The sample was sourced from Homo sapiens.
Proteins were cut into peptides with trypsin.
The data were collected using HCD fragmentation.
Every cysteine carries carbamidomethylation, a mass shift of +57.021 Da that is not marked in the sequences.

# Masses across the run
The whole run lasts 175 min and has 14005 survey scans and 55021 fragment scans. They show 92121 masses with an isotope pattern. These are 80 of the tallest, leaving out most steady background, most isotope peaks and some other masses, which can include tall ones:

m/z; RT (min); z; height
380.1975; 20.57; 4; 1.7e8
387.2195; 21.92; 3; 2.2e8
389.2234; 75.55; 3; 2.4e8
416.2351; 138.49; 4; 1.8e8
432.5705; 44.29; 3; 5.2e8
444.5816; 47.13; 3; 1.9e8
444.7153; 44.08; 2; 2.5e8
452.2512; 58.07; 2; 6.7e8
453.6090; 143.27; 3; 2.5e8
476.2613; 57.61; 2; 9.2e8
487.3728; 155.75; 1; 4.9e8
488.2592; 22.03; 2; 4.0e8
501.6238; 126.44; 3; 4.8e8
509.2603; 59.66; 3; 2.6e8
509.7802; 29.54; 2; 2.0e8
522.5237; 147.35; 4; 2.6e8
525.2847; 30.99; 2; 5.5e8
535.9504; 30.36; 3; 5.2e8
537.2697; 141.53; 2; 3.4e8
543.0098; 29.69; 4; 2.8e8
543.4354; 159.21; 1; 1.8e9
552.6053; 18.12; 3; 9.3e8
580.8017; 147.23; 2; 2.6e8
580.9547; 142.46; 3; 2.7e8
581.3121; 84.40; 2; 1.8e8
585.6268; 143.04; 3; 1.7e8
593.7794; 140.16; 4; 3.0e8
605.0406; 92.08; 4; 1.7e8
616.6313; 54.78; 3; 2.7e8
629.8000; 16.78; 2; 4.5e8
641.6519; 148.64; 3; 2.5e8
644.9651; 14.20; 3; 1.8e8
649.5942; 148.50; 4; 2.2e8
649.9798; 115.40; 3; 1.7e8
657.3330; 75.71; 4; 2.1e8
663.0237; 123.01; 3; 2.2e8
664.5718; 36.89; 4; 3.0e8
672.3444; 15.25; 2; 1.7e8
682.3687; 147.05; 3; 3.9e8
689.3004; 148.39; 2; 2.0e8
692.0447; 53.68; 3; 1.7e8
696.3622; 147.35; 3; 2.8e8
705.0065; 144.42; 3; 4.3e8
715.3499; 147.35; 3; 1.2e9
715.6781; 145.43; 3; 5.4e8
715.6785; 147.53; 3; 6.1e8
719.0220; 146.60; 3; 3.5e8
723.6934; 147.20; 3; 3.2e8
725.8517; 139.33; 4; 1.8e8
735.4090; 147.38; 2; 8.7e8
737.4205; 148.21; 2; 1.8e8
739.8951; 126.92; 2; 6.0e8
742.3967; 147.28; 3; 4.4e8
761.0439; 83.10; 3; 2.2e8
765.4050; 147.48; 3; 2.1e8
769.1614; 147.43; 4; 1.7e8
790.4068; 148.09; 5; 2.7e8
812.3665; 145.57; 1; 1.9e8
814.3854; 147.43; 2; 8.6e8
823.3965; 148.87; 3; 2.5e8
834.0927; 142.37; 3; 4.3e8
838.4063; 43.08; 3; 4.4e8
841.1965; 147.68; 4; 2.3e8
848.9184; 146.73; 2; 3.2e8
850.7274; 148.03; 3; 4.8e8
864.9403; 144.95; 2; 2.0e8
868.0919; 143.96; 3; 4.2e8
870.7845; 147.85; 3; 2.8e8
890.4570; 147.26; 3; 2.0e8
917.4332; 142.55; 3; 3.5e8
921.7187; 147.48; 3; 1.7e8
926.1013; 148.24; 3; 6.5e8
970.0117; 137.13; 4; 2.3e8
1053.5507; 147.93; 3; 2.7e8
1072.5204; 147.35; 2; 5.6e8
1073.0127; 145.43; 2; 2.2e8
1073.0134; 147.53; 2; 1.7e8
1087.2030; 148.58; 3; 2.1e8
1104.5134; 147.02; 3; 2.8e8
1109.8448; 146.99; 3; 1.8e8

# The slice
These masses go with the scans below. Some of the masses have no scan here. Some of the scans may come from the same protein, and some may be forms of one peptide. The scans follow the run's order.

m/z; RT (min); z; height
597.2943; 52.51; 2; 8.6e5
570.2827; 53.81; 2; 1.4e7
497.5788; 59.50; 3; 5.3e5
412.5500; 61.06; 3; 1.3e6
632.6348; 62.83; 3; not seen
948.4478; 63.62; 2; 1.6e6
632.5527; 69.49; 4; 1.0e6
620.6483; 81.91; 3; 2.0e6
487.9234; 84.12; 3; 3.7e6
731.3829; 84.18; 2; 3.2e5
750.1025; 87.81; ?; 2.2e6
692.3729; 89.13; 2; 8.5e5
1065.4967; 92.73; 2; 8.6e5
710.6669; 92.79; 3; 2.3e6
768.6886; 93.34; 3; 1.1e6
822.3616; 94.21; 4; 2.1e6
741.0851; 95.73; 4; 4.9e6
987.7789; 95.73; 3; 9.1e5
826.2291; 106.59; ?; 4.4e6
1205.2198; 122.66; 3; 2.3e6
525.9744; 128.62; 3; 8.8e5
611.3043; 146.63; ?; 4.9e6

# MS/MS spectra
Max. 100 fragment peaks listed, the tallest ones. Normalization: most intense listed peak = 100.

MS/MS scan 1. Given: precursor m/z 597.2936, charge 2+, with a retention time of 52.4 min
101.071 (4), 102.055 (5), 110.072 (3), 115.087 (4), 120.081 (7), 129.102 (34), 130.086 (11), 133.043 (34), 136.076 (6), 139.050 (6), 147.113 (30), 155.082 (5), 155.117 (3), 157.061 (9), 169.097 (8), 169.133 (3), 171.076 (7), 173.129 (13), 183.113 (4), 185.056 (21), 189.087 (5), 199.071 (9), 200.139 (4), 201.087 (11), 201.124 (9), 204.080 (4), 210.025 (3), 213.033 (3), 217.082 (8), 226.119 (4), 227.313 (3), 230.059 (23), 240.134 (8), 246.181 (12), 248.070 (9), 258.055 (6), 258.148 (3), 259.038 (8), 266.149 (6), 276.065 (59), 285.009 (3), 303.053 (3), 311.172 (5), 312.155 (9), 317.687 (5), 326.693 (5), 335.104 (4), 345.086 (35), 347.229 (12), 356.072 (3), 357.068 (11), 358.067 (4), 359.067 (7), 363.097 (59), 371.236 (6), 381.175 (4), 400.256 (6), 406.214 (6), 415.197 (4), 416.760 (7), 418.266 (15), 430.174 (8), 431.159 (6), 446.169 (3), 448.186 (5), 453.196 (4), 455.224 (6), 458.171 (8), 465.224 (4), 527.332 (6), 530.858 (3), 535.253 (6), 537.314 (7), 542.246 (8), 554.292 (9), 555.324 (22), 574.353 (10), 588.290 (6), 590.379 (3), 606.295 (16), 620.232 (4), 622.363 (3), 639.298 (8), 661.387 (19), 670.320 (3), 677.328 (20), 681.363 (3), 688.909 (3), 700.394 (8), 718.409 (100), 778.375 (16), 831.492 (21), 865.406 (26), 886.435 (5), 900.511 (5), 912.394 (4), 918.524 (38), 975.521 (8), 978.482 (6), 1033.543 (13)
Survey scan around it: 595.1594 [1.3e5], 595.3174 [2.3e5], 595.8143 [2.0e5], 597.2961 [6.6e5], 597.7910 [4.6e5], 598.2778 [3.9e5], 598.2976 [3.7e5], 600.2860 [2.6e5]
Likeliest peptide: CDSLGSGVATVK - 0.99
Labelled peaks: 129.10 y1-H2O, 130.09 y1-NH3, 133.04 a1, 147.11 y1, 173.13 SL-CO internal, 183.11 SL-H2O internal, 201.12 SL internal, 246.18 y2, 248.07 a2, 258.06 b2-H2O, 276.07 b2, 335.10 a3, 345.09 b3-H2O, 347.23 y3, 363.10 b3, 400.26 y4-H2O, 418.27 y4, 458.17 b4-H2O, 574.35 y6, 588.29 precursor-H2O(2+), 620.23 b6, 661.39 y7, 700.39 y8-H2O, 718.41 y8, 831.49 y9, 900.51 y10-H2O, 918.52 y10, 1033.54 y11

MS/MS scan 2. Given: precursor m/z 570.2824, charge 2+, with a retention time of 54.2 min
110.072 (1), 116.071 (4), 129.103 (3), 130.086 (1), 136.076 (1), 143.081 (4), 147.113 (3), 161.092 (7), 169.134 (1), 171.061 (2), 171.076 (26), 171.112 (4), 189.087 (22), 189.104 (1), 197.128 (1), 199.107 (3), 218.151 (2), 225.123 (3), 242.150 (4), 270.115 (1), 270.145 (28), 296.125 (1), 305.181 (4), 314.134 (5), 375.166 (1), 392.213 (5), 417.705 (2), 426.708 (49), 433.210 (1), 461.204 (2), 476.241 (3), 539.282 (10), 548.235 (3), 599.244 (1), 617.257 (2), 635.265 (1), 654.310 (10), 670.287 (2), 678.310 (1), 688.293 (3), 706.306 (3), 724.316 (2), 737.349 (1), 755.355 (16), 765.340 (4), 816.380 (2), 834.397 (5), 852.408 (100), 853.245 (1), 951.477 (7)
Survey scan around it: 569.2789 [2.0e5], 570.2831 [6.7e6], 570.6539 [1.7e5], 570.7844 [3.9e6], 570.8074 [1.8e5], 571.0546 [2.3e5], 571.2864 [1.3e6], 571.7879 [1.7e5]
Likeliest peptide: STVPTDFSSAK - 0.99
Labelled peaks: 129.10 y1-H2O, 130.09 y1-NH3, 147.11 y1, 161.09 a2, 169.13 VP-CO internal, 171.08 b2-H2O, 171.11 PT-CO internal, 189.09 b2, 197.13 VP internal, 199.11 PT internal, 218.15 y2, 270.15 y5(2+), 296.13 PTD-H2O internal, 305.18 y3, 314.13 PTD internal, 392.21 y4, 417.71 y8-H2O(2+), 426.71 y8(2+), 461.20 PTDF internal, 476.24 y9(2+), 539.28 y5, 548.24 PTDFS internal, 635.27 PTDFSS internal, 654.31 y6, 737.35 y7-H2O, 755.36 y7, 834.40 y8-H2O, 852.41 y8, 951.48 y9

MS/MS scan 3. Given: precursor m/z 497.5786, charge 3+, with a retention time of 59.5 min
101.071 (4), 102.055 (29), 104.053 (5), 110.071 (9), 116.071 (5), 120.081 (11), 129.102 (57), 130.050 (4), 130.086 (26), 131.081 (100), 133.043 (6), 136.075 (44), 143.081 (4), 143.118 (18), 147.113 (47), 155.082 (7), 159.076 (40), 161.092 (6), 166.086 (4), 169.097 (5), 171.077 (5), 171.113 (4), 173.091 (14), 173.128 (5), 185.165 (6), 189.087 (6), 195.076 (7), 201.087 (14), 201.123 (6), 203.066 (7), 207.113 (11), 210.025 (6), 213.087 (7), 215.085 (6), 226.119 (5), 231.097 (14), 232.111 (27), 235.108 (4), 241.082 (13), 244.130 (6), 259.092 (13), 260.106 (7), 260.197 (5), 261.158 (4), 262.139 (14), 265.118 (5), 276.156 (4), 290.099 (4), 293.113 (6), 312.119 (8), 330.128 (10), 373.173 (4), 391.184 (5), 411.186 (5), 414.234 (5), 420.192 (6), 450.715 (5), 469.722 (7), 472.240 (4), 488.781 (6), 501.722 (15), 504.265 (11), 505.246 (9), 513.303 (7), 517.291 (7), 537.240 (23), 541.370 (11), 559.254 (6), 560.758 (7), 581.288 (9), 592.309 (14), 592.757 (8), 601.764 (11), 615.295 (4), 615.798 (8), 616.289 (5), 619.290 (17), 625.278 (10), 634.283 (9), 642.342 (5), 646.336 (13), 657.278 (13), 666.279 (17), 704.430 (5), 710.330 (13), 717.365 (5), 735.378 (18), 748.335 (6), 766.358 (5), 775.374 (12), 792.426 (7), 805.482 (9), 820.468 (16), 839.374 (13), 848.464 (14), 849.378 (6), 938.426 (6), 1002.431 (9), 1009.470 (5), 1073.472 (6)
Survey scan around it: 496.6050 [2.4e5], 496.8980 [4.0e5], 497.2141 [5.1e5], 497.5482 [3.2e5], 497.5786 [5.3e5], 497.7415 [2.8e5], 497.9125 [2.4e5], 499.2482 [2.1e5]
Likeliest peptide: GIKDVETEDLEDK - 0.99
Labelled peaks: 102.06 imm(E), 129.10 y1-H2O, 130.09 y1-NH3, 143.12 a2, 147.11 y1, 171.11 b2, 244.13 y2-H2O, 262.14 y2, 373.17 y3-H2O, 391.18 y3, 414.23 b4, 504.27 y4, 513.30 b5, 615.30 b11(2+), 619.29 y5, 642.34 b6, 748.34 y6, 849.38 y7
Likely also present: SAEEAYEEMM(ox)RK [z=3] - 159.08 b2, 581.29 y4, 710.33 y5, 839.37 y6, 1002.43 y7, 1073.47 y8

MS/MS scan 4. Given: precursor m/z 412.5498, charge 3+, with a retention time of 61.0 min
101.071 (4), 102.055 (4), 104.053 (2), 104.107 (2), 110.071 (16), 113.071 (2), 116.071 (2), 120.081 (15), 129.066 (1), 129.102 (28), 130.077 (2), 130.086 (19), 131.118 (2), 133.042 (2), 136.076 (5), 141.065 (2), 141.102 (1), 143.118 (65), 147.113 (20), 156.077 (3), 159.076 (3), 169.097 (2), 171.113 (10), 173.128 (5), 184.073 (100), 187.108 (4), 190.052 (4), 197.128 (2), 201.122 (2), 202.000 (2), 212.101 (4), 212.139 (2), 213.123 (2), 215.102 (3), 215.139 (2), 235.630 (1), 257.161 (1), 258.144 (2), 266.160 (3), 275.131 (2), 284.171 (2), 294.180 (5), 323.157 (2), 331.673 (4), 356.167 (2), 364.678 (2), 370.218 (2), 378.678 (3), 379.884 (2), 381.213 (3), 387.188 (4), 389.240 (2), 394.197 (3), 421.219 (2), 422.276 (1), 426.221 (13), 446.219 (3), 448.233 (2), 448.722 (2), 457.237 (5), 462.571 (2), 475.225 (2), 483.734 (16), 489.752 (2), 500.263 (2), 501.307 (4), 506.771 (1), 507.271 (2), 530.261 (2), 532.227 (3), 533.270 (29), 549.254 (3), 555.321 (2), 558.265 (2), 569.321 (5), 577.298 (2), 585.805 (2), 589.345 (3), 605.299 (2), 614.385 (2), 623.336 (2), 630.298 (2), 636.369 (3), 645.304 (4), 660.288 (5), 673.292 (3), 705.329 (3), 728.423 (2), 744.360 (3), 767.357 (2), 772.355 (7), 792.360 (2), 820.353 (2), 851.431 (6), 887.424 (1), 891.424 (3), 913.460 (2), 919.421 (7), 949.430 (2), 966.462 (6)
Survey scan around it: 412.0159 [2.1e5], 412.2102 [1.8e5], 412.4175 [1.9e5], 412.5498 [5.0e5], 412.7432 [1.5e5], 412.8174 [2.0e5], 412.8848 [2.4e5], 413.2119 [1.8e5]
Likeliest peptide: GIVDSERNAFK - 0.99
Labelled peaks: 102.06 imm(E), 120.08 imm(F), 129.10 y1-H2O, 130.09 y1-NH3, 143.12 a2, 147.11 y1, 171.11 b2, 294.18 y2, 426.22 y7(2+), 475.23 y8-NH3(2+), 483.73 y8(2+), 533.27 y9(2+), 851.43 y7, 949.43 y8-NH3, 966.46 y8

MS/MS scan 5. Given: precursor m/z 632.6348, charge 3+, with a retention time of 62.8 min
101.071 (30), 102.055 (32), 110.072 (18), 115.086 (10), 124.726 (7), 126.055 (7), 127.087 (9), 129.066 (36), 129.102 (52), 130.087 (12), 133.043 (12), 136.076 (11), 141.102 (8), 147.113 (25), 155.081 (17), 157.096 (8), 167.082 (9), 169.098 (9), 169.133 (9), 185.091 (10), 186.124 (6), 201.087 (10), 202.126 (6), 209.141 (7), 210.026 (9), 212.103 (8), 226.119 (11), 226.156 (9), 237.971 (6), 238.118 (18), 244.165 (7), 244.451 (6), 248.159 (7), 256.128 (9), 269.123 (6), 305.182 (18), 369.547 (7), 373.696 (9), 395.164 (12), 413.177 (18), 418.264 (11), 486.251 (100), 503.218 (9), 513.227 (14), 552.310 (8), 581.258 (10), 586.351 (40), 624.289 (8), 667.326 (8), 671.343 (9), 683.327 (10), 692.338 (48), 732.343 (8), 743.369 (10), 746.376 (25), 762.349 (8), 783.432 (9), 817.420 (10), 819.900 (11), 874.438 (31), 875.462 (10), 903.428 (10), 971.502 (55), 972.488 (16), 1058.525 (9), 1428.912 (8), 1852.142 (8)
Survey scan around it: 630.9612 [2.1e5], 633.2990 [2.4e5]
Likeliest peptide: GAEPSAPGGGGSPGACPALGTK - 0.99
Labelled peaks: 101.07 a2, 102.06 imm(E), 127.09 PG-CO internal, 129.07 b2, 129.10 y1-H2O, 130.09 y1-NH3, 133.04 imm(C(cam)), 141.10 AP-CO internal, 147.11 y1, 155.08 PG internal, 157.10 PS-CO internal, 167.08 PS-H2O internal, 169.10 AP internal, 185.09 PS internal, 201.09 AE internal, 212.10 PGG internal, 226.12 APG internal, 238.12 PSA-H2O internal, 248.16 y2, 256.13 PSA internal, 269.12 PGGG internal, 305.18 y3, 373.70 y7(2+), 413.18 PGGGGS internal, 418.26 y4, 486.25 y10(2+), 513.23 b6, 586.35 y6, 683.33 y16-H2O(2+), 692.34 y16(2+), 746.38 y7, 817.42 y8, 819.90 y19(2+), 874.44 y9, 971.50 y10, 1058.53 y11

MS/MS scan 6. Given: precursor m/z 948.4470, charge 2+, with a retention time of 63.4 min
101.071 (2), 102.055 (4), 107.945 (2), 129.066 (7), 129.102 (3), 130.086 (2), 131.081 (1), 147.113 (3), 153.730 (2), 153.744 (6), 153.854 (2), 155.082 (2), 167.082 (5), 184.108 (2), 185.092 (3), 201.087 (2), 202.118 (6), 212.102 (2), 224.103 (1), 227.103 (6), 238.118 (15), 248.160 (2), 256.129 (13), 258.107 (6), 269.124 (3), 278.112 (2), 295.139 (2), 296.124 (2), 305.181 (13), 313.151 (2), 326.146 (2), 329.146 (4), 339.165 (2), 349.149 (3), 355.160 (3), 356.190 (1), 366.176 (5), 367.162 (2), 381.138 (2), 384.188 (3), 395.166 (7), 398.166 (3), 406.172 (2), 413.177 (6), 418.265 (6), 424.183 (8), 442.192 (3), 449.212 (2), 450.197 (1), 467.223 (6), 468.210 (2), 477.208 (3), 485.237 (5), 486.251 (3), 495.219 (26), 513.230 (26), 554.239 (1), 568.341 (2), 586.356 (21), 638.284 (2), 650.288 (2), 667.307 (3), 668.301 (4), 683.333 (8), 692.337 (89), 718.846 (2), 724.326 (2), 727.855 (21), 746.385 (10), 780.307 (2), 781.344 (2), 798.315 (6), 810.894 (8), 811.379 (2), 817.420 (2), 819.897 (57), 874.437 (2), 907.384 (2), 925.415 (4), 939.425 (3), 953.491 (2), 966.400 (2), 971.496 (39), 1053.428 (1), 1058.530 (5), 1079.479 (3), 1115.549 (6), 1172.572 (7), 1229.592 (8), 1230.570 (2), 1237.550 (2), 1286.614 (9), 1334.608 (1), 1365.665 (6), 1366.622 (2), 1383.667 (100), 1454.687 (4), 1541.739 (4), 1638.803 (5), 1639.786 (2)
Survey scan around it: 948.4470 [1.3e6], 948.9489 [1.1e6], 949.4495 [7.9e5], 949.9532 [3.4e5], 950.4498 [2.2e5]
The same neutral mass as scan 5, in a different charge state. The peaks in common include that scan's y6, y7, y8, y9, y10, y11, y16(2+) and y19(2+).
Likeliest peptide: GAEPSAPGGGGSPGACPALGTK - 0.99
Labelled peaks: 101.07 a2, 102.06 imm(E), 129.07 b2, 129.10 y1-H2O, 130.09 y1-NH3, 147.11 y1, 155.08 PG internal, 167.08 PS-H2O internal, 185.09 PS internal, 201.09 AE internal, 212.10 PGG internal, 227.10 EP internal, 238.12 PSA-H2O internal, 248.16 y2, 256.13 PSA internal, 258.11 b3, 269.12 PGGG internal, 305.18 y3, 313.15 SAPG internal, 326.15 PGGGG internal, 355.16 b4, 413.18 PGGGGS internal, 418.27 y4, 424.18 b5-H2O, 442.19 b5, 467.22 PSAPGG internal, 485.24 a6, 495.22 b6-H2O, 513.23 b6, 554.24 PGACPA internal, 568.34 y6-H2O, 586.36 y6, 667.31 b8, 683.33 y16-H2O(2+), 692.34 y16(2+), 718.85 y17-H2O(2+), 724.33 b9, 727.86 y17(2+), 746.39 y7, 781.34 b10, 810.89 y19-H2O(2+), 811.38 y19-NH3(2+), 817.42 y8, 819.90 y19(2+), 874.44 y9, 907.38 b12-H2O, 953.49 y10-H2O, 971.50 y10, 1058.53 y11, 1079.48 b14, 1115.55 y12, 1172.57 y13, 1229.59 y14, 1286.61 y15, 1365.67 y16-H2O, 1383.67 y16, 1541.74 y18

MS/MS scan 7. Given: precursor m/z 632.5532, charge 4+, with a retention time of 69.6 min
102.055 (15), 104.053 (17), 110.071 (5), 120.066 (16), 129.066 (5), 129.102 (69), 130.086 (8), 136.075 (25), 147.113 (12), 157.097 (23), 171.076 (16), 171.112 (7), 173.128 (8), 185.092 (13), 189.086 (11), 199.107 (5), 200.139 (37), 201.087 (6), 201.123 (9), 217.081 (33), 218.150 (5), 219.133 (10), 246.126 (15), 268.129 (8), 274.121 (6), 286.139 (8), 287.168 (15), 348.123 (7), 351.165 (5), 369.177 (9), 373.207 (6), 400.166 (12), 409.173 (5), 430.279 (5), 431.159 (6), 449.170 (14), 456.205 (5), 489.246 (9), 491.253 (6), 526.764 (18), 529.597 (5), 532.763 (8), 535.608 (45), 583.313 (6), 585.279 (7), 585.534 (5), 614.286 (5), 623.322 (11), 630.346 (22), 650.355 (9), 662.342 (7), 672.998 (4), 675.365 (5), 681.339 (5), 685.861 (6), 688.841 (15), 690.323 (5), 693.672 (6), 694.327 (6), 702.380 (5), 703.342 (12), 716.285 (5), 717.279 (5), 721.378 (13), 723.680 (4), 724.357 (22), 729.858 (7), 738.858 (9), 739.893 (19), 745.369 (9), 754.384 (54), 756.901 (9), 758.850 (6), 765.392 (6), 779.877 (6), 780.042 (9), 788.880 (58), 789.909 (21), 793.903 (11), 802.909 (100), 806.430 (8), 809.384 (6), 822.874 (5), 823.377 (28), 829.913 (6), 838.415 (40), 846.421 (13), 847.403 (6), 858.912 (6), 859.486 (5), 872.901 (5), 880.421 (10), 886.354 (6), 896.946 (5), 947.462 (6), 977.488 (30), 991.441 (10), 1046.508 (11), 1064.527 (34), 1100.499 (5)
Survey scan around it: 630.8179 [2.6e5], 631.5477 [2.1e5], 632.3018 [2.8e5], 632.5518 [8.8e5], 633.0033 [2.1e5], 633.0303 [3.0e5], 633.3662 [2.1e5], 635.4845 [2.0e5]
Likeliest peptide: TDMTPSTTSPPSYDSVTKPEKEK as its M+1 isotope - 0.99
Labelled peaks: 102.06 imm(E), 104.05 imm(M), 129.10 y1-H2O, 130.09 y1-NH3, 136.08 imm(Y), 147.11 y1, 189.09 a2, 217.08 b2, 268.13 TPS-H2O internal, 286.14 TPS internal, 287.17 y7(3+), 348.12 b3, 369.18 SPPS internal, 431.16 b4-H2O, 449.17 b4, 535.61 y14(3+), 630.35 y5, 662.34 y11(2+), 716.29 b7-H2O, 745.37 y13-H2O(2+), 754.38 y13(2+), 793.90 y14-H2O(2+), 802.91 y14(2+), 846.42 y15(2+), 859.49 y7, 896.95 y16(2+), 947.46 y17(2+)

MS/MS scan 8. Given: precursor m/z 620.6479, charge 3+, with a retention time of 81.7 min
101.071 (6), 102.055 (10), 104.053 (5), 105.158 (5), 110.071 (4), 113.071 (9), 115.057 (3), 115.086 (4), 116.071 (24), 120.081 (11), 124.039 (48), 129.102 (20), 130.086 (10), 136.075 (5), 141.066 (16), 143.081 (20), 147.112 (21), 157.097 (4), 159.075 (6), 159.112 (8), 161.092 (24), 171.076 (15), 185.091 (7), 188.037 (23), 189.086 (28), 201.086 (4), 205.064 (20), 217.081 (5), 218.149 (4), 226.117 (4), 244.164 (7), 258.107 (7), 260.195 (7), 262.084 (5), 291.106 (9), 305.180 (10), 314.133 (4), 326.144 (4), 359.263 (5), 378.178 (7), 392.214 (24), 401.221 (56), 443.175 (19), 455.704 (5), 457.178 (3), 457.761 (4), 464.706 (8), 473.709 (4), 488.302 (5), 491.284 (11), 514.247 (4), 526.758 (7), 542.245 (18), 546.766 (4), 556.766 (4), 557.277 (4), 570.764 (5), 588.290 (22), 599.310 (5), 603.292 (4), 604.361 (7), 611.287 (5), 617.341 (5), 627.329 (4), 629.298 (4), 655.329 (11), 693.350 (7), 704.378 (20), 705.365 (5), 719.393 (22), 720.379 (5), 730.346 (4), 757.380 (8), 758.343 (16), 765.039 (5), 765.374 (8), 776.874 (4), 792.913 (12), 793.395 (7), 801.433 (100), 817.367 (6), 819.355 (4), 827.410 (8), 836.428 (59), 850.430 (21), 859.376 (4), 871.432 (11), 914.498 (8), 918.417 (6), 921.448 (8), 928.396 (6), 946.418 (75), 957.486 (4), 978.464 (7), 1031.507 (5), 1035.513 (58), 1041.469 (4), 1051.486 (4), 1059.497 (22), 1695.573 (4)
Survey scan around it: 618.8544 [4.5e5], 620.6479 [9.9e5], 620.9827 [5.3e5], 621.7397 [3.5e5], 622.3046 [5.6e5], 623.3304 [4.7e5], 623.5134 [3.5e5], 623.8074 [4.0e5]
Likeliest peptide: STSAQRDAELPSEEVLK - 0.99
Labelled peaks: 101.07 imm(Q), 102.06 imm(E), 129.10 y1-H2O, 130.09 y1-NH3, 141.07 SA-H2O internal, 147.11 y1, 157.10 PS-CO internal, 159.08 SA internal, 161.09 a2, 171.08 b2-H2O, 185.09 PS internal, 189.09 b2, 201.09 AE internal, 217.08 SE internal, 258.11 b3-H2O, 260.20 y2, 314.13 PSE internal, 359.26 y3, 392.21 y7-H2O(2+), 401.22 y7(2+), 443.18 PSEE internal, 457.76 y8(2+), 464.71 b9-H2O(2+), 473.71 b9(2+), 488.30 y4, 542.25 PSEEV internal, 617.34 y5, 655.33 PSEEVL internal, 693.35 y12(2+), 704.38 y6, 757.38 y13(2+), 792.91 y14(2+), 801.43 y7, 817.37 b8, 827.41 y15-H2O(2+), 836.43 y15(2+), 914.50 y8, 918.42 a9, 928.40 b9-H2O, 946.42 b9, 1031.51 a10, 1059.50 b10

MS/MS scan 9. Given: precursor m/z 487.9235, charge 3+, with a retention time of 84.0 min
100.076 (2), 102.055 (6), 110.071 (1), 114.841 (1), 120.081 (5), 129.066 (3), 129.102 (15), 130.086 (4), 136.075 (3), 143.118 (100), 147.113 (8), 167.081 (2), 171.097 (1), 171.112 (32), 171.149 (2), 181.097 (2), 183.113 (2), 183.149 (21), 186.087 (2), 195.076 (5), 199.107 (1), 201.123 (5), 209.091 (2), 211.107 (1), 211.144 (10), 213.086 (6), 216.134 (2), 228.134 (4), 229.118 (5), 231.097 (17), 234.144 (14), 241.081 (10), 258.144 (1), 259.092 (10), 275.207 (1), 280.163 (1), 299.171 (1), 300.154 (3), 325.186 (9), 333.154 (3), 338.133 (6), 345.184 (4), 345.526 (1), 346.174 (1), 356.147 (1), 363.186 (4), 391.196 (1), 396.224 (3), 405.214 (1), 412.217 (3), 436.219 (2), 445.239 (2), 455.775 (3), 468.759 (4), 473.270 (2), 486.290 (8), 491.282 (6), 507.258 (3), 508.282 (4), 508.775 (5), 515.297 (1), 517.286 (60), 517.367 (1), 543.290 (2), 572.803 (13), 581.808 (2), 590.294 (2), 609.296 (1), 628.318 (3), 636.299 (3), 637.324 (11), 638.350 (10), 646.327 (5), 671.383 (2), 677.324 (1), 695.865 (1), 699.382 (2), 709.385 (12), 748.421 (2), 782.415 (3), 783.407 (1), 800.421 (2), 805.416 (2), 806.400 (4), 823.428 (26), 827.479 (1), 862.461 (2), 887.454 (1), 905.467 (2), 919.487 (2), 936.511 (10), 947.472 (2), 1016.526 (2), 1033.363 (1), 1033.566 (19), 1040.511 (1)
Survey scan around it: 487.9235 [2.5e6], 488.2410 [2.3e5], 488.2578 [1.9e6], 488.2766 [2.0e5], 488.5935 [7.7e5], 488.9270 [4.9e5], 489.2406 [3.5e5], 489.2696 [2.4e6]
Likeliest peptide: AVEEPLNAFKESK - 0.99
Labelled peaks: 102.06 imm(E), 120.08 imm(F), 129.10 y1-H2O, 130.09 y1-NH3, 143.12 a2, 147.11 y1, 171.11 b2, 183.15 PL-CO internal, 186.09 NA internal, 201.12 VE-CO internal, 211.11 VE-H2O internal, 211.14 PL internal, 216.13 y2-H2O, 228.13 LN internal, 229.12 VE internal, 231.10 EE-CO internal, 234.14 y2, 241.08 EE-H2O internal, 258.14 KE internal, 259.09 EE internal, 299.17 LNA internal, 300.15 b3, 325.19 PLN internal, 333.15 NAF internal, 363.19 y3, 396.22 PLNA internal, 405.21 FKE internal, 412.22 y7(2+), 468.76 y8(2+), 473.27 y4-H2O, 491.28 y4, 508.28 y9-H2O(2+), 508.78 y9-NH3(2+), 517.29 y9(2+), 543.29 PLNAF internal, 572.80 y10-H2O(2+), 581.81 y10(2+), 637.32 y11-H2O(2+), 638.35 y5, 646.33 y11(2+), 671.38 PLNAFK internal, 695.87 y12(2+), 709.39 y6, 805.42 y7-H2O, 806.40 b8-H2O, 823.43 y7, 919.49 y8-NH3, 936.51 y8, 1033.57 y9

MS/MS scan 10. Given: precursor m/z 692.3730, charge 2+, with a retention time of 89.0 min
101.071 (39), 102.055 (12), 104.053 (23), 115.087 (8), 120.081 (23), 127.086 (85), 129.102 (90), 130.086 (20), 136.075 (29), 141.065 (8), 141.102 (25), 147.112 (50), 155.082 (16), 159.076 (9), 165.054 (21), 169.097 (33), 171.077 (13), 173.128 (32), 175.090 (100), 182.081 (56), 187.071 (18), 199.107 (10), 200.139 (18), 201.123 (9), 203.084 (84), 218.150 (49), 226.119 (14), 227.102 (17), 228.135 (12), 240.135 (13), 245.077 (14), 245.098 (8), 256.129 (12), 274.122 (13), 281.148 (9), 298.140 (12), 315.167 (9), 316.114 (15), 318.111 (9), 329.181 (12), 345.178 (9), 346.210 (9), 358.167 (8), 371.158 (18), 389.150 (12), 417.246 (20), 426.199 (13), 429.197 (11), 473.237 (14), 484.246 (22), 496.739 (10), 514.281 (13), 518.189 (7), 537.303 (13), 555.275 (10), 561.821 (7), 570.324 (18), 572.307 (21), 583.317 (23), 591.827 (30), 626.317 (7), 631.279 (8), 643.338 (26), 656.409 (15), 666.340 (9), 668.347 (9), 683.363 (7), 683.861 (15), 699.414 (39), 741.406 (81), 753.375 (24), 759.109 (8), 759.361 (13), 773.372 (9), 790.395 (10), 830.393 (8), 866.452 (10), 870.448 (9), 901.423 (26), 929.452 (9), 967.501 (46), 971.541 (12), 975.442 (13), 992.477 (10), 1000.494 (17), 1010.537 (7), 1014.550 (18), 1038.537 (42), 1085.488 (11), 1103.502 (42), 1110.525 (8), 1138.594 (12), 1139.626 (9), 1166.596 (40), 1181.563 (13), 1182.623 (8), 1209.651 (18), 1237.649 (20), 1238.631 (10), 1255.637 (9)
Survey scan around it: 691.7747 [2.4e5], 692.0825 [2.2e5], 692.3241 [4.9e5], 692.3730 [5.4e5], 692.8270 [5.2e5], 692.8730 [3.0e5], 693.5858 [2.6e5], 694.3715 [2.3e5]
Likeliest peptide: (ac)-AMLRVQPEAQAK - 0.99
Labelled peaks: 101.07 imm(Q), 102.06 imm(E), 104.05 imm(M), 129.10 y1-H2O, 130.09 y1-NH3, 147.11 y1, 200.14 y2-H2O, 201.12 y2-NH3, 218.15 y2, 245.10 b2, 298.14 PEA internal, 329.18 y3-NH3, 346.21 y3, 417.25 y4, 426.20 QPEA internal, 484.25 b8(2+), 514.28 b4, 561.82 y10-NH3(2+), 570.32 y10(2+), 626.32 y6-NH3, 643.34 y6, 683.36 precursor-H2O(2+), 683.86 precursor-NH3(2+), 741.41 b6, 753.38 y7-H2O, 967.50 b8, 1010.54 a9, 1038.54 b9, 1138.59 a10, 1166.60 b10, 1237.65 b11

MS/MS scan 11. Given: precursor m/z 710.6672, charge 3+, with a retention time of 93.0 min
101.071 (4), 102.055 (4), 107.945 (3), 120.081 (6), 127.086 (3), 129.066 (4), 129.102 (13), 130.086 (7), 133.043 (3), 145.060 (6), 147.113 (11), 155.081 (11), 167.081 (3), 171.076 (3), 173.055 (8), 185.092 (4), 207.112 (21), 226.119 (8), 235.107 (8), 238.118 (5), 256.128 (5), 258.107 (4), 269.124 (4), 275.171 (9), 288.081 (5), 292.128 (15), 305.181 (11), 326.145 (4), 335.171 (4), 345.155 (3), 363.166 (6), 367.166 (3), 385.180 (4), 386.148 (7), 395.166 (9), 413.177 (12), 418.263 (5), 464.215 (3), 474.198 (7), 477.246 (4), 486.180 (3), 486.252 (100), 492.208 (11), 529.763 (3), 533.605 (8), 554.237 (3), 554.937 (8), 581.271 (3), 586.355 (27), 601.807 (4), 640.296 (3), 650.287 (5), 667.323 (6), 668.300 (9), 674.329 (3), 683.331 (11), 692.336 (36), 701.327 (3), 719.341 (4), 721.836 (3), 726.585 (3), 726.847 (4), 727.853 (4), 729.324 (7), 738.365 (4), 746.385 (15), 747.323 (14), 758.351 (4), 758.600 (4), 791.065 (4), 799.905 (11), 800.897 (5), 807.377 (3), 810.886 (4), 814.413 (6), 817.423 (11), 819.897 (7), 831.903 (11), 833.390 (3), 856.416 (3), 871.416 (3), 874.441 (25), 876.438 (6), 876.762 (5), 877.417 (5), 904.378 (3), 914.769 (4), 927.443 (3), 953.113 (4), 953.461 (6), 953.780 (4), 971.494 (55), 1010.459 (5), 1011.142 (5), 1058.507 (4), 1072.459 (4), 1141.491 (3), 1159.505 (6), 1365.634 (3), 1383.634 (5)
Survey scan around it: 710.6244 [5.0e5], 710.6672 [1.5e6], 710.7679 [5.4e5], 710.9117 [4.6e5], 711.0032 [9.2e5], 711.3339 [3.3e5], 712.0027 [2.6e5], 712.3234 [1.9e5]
Relative to scan 5, the neutral mass is about 234.10 Da heavier. Shared peaks include scan 5's y6, y7, y8, y9, y10, y10(2+), y16(2+) and y19(2+). Moved by the same mass: scan 5's b2 to 363.17 (b4 here), b6 to 747.32 (b8 here).
Likeliest peptide: SFGAEPSAPGGGGSPGACPALGTK - 0.99
Labelled peaks: 101.07 GA-CO internal, 102.06 imm(E), 120.08 imm(F), 127.09 PG-CO internal, 129.07 GA internal, 129.10 y1-H2O, 130.09 y1-NH3, 133.04 imm(C(cam)), 145.06 GS internal, 147.11 y1, 155.08 PG internal, 167.08 PS-H2O internal, 185.09 PS internal, 207.11 a2, 226.12 APG internal, 235.11 b2, 238.12 PSA-H2O internal, 256.13 PSA internal, 258.11 GAE internal, 269.12 PGGG internal, 292.13 b3, 305.18 y3, 326.15 PGGGG internal, 335.17 a4, 345.16 b4-H2O, 363.17 b4, 386.15 PGAC internal, 413.18 PGGGGS internal, 418.26 y4, 464.22 a5, 474.20 b5-H2O, 477.25 y10-H2O(2+), 486.25 y10(2+), 492.21 b5, 529.76 y11(2+), 554.24 PGACPA internal, 586.36 y6, 683.33 y16-H2O(2+), 692.34 y16(2+), 719.34 y17-NH3(2+), 727.85 y17(2+), 729.32 b8-H2O, 746.39 y7, 747.32 b8, 810.89 y19-H2O(2+), 817.42 y8, 819.90 y19(2+), 874.44 y9, 971.49 y10, 1072.46 b13, 1141.49 b14-H2O, 1159.51 b14

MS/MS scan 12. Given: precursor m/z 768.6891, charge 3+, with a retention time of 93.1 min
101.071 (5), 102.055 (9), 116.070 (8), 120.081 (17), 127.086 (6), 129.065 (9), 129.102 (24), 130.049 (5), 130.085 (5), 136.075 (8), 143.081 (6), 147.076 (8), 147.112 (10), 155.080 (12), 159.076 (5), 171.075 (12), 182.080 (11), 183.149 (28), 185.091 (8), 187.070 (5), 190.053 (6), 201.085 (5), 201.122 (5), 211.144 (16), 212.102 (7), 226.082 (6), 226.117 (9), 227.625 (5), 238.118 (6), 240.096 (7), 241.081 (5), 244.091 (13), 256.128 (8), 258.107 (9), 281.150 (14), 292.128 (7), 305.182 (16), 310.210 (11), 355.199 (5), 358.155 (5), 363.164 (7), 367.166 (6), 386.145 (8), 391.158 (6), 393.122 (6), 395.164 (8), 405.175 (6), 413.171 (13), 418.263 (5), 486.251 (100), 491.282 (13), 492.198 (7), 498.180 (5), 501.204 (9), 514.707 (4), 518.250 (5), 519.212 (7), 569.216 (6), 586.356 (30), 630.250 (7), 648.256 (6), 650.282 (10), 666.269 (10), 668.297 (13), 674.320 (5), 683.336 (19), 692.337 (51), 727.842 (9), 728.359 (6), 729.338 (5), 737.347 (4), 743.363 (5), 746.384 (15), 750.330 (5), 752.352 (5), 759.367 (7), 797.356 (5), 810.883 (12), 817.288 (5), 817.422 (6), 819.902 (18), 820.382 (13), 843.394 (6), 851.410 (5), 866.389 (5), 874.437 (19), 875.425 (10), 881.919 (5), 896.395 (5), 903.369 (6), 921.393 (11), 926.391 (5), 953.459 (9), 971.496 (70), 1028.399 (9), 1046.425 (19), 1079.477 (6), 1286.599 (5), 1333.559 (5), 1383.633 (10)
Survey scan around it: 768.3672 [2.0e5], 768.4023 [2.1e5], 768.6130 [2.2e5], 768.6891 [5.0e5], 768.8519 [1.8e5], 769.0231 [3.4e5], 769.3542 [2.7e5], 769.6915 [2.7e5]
Compared with scan 11, this peptide measures about 174.07 Da heavier. Recurring here: that scan's y6, y7, y8, y9, y10, y10(2+), y16(2+) and y19(2+). Shifted by that mass: scan 11's b5 to 666.27 (b7 here), b8 to 921.39 (b10 here), b14 to 1333.56 (b16 here).
Likeliest peptide: SSSFGAEPSAPGGGGSPGACPALGTK - 0.90
Labelled peaks: 101.07 GA-CO internal, 102.06 imm(E), 116.07 y2-NH3(2+), 120.08 imm(F), 127.09 PG-CO internal, 129.07 GA internal, 129.10 y1-H2O, 130.09 y1-NH3, 147.08 a2, 147.11 y1, 155.08 PG internal, 159.08 SA internal, 185.09 PS internal, 201.09 AE internal, 201.12 y4-NH3(2+), 212.10 PGG internal, 226.12 APG internal, 238.12 PSA-H2O internal, 240.10 GAE-H2O internal, 244.09 b3-H2O, 256.13 PSA internal, 258.11 GAE internal, 292.13 SFG internal, 305.18 y3, 363.16 SFGA internal, 386.15 PGAC internal, 391.16 b4-H2O, 405.18 FGAE internal, 418.26 y4, 486.25 y10(2+), 519.21 b6-H2O, 586.36 y6, 648.26 b7-H2O, 666.27 b7, 683.34 y16-H2O(2+), 692.34 y16(2+), 746.38 y7, 810.88 y19-H2O(2+), 817.42 y8, 819.90 y19(2+), 874.44 y9, 903.37 b10-H2O, 921.39 b10, 971.50 y10, 1286.60 y15, 1333.56 b16

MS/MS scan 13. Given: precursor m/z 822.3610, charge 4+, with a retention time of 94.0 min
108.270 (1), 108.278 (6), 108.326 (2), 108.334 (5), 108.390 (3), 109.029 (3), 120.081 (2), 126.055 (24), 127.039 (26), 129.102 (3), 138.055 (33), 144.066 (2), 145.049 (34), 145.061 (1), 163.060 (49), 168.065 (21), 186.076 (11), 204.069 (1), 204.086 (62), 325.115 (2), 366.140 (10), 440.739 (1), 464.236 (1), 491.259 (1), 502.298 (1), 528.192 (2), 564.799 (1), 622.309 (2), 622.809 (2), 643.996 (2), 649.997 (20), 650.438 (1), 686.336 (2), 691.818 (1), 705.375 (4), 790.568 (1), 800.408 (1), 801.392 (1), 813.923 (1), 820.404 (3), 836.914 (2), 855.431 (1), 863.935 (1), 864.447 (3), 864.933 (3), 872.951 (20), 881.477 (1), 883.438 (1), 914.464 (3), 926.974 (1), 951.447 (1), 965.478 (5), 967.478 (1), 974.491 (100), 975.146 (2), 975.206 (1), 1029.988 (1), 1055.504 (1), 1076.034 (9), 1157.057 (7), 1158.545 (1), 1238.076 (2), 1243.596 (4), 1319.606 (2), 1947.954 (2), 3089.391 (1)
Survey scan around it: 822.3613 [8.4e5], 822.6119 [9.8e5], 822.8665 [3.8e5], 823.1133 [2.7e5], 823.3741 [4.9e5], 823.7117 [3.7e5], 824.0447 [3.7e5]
Likeliest peptide: FKGRDIYTFDGALN(HexNAc2Hex7)K as its M+1 isotope - 0.90
Labelled peaks: 120.08 imm(F), 129.10 y1-H2O, 138.06 HexNAc fragment oxonium, 144.07 HexNAc fragment oxonium, 168.07 HexNAc-2H2O oxonium, 186.08 HexNAc-H2O oxonium, 204.09 HexNAc oxonium, 366.14 HexHexNAc oxonium, 440.74 b7(2+), 491.26 b8(2+), 502.30 y5, 528.19 Hex2HexNAc oxonium, 564.80 b9(2+), 622.31 b10(2+), 622.81 b10(2+) isotope, 650.00 Y1(3+), 686.34 b12(2+), 872.95 Y0(2+), 974.49 Y1(2+), 1076.03 Y2(2+), 1157.06 Y3(2+), 1238.08 Y4(2+), 1243.60 b10, 1947.95 Y1

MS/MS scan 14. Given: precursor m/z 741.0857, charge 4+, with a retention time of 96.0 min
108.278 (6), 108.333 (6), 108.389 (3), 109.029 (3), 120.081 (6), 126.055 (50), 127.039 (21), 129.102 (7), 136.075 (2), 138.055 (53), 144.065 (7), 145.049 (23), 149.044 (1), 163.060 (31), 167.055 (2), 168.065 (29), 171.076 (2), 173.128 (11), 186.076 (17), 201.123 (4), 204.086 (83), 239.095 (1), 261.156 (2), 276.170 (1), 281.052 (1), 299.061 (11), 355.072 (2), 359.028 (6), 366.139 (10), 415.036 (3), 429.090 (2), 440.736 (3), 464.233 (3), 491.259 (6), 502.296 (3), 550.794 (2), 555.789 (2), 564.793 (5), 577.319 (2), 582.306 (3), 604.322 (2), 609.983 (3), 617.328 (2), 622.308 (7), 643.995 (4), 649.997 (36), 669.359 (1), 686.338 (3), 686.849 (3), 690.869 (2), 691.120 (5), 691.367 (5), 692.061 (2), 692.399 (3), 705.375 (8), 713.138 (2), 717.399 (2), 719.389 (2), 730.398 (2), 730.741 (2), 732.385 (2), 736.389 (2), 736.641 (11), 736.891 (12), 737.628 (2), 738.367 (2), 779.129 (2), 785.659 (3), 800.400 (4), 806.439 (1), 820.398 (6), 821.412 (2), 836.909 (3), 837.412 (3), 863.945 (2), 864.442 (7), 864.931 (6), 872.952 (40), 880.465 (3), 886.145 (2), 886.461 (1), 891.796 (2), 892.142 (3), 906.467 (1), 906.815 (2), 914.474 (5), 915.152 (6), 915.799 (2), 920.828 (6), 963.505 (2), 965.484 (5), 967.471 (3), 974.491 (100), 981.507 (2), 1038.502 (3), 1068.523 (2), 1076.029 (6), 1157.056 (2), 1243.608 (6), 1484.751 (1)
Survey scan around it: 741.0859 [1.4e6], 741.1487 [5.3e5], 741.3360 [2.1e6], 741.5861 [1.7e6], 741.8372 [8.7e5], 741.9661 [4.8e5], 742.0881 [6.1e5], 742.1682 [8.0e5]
Likeliest peptide: FKGRDIYTFDGALN(HexNAc2Hex5)K - 0.90
Labelled peaks: 120.08 imm(F), 129.10 y1-H2O, 136.08 imm(Y), 138.06 HexNAc fragment oxonium, 144.07 HexNAc fragment oxonium, 168.07 HexNAc-2H2O oxonium, 186.08 HexNAc-H2O oxonium, 204.09 HexNAc oxonium, 261.16 y2, 276.17 b2, 366.14 HexHexNAc oxonium, 440.74 b7(2+), 491.26 b8(2+), 502.30 y5, 555.79 b9-H2O(2+), 564.79 b9(2+), 582.31 Y0(3+), 604.32 b5, 617.33 y6, 622.31 b10(2+), 650.00 Y1(3+), 686.34 b12(2+), 717.40 b6, 872.95 Y0(2+), 880.47 b7, 963.51 b8-H2O, 974.49 Y1(2+), 981.51 b8, 1076.03 Y2(2+), 1157.06 Y3(2+), 1243.61 b10, 1484.75 b13

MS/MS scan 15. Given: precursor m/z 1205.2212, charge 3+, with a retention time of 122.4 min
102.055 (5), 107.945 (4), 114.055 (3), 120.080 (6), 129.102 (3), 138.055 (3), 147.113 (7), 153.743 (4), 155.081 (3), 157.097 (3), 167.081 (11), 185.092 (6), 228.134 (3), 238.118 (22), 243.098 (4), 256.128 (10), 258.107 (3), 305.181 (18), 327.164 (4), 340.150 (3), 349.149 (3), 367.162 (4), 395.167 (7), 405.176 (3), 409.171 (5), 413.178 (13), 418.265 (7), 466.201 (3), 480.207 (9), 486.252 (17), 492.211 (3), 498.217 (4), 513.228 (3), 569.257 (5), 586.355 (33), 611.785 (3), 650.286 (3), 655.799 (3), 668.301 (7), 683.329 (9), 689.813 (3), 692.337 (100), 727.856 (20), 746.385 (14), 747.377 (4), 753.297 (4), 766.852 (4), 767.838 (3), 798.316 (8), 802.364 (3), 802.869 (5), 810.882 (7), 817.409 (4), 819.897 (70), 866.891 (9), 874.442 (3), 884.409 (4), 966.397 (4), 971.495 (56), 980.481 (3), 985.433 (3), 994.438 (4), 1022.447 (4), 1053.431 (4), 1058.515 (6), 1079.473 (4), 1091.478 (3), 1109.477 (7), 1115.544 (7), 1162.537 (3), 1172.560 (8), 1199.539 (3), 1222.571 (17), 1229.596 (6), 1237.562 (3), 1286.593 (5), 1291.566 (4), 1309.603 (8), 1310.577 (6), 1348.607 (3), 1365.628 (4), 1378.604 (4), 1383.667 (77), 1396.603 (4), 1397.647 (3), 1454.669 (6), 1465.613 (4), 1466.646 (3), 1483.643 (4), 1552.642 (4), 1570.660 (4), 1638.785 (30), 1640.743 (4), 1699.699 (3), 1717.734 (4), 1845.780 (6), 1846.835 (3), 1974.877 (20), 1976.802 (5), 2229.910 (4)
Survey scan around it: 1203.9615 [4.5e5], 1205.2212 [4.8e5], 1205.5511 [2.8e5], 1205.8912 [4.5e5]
Likeliest peptide: no peptide assigned

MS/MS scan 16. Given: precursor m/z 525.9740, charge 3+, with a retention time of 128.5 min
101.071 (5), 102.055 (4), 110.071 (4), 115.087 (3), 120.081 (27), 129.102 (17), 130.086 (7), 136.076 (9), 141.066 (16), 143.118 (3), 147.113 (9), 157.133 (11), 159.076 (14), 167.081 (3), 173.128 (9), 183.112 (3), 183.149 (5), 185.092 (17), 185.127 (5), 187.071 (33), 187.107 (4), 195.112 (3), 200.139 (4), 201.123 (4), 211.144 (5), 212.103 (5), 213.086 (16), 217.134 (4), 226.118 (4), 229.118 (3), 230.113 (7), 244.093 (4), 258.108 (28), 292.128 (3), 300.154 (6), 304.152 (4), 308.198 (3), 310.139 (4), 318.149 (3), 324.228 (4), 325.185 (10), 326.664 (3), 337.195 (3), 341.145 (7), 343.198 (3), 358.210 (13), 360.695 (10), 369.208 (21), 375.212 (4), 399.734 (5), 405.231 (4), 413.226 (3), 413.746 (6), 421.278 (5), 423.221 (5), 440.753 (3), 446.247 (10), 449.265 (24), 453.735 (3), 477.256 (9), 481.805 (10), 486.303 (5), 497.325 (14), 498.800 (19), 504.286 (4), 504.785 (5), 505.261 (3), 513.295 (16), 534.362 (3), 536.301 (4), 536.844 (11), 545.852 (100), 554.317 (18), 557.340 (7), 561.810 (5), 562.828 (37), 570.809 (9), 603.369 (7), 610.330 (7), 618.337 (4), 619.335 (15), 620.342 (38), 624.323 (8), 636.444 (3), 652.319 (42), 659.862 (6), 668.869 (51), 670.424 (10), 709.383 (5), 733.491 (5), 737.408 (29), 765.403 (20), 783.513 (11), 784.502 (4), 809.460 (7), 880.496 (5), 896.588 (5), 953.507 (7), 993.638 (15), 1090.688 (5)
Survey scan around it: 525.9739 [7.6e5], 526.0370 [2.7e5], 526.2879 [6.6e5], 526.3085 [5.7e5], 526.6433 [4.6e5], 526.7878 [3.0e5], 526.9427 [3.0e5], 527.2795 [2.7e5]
Likeliest peptide: ADALDPPLLIAKPNK - 0.99
Labelled peaks: 129.10 y1-H2O, 130.09 y1-NH3, 147.11 y1, 159.08 a2, 187.07 b2, 230.11 a3, 258.11 b3, 300.15 DAL internal, 308.20 PPL internal, 310.14 DPP internal, 324.23 PLL internal, 358.21 y3, 421.28 PPLL internal, 423.22 LDPP internal, 486.30 y4, 497.33 y9(2+), 534.36 PPLLI internal, 545.85 y10(2+), 557.34 y5, 603.37 y11(2+), 636.44 PLLIAK internal, 670.42 y6, 783.51 y7, 896.59 y8, 993.64 y9, 1090.69 y10

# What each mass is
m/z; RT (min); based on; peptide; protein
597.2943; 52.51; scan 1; CDSLGSGVATVK; RTN3
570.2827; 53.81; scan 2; STVPTDFSSAK; CD47
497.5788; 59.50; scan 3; GIKDVETEDLEDK; RIGI
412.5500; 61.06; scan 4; GIVDSERNAFK; RTN3
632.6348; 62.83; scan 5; GAEPSAPGGGGSPGACPALGTK; RTN3
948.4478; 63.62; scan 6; GAEPSAPGGGGSPGACPALGTK; RTN3
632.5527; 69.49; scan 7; TDMTPSTTSPPSYDSVTKPEKEK as its M+1 isotope; SCN2A
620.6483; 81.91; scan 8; STSAQRDAELPSEEVLK; RTN3
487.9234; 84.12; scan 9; AVEEPLNAFKESK; CD47
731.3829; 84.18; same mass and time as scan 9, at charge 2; AVEEPLNAFKESK; CD47
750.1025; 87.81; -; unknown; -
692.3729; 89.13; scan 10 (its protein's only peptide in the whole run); (ac)-AMLRVQPEAQAK; PSME1 (rests on one peptide)
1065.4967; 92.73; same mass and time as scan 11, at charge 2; SFGAEPSAPGGGGSPGACPALGTK; RTN3
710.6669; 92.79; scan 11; SFGAEPSAPGGGGSPGACPALGTK; RTN3
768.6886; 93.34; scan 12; SSSFGAEPSAPGGGGSPGACPALGTK; RTN3
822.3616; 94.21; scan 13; FKGRDIYTFDGALN(HexNAc2Hex7)K as its M+1 isotope; CD47
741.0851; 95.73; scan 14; FKGRDIYTFDGALN(HexNAc2Hex5)K; CD47
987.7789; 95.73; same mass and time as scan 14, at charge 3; FKGRDIYTFDGALN(HexNAc2Hex5)K; CD47
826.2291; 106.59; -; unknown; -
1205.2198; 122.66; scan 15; unknown; -
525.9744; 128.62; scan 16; ADALDPPLLIAKPNK; SCN2A
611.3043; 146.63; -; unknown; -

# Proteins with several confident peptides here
- Scans 1, 4, 5, 6, 8, 11 and 12: 6 peptides of Reticulon-3 (RTN3, O95197). These scans cover residues 15-40, 458-469, 665-675 and 759-775 of its 1032 residues.
- Scans 2, 9, 13 and 14: 3 peptides of Leukocyte surface antigen CD47 (CD47, Q08722). These scans cover residues 60-85 and 305-317 of its 323 residues.
- Scans 7 and 16: 2 peptides of Sodium channel protein type 2 subunit alpha (SCN2A, Q99250). These scans cover residues 1822-1836 and 1963-1985 of its 2005 residues.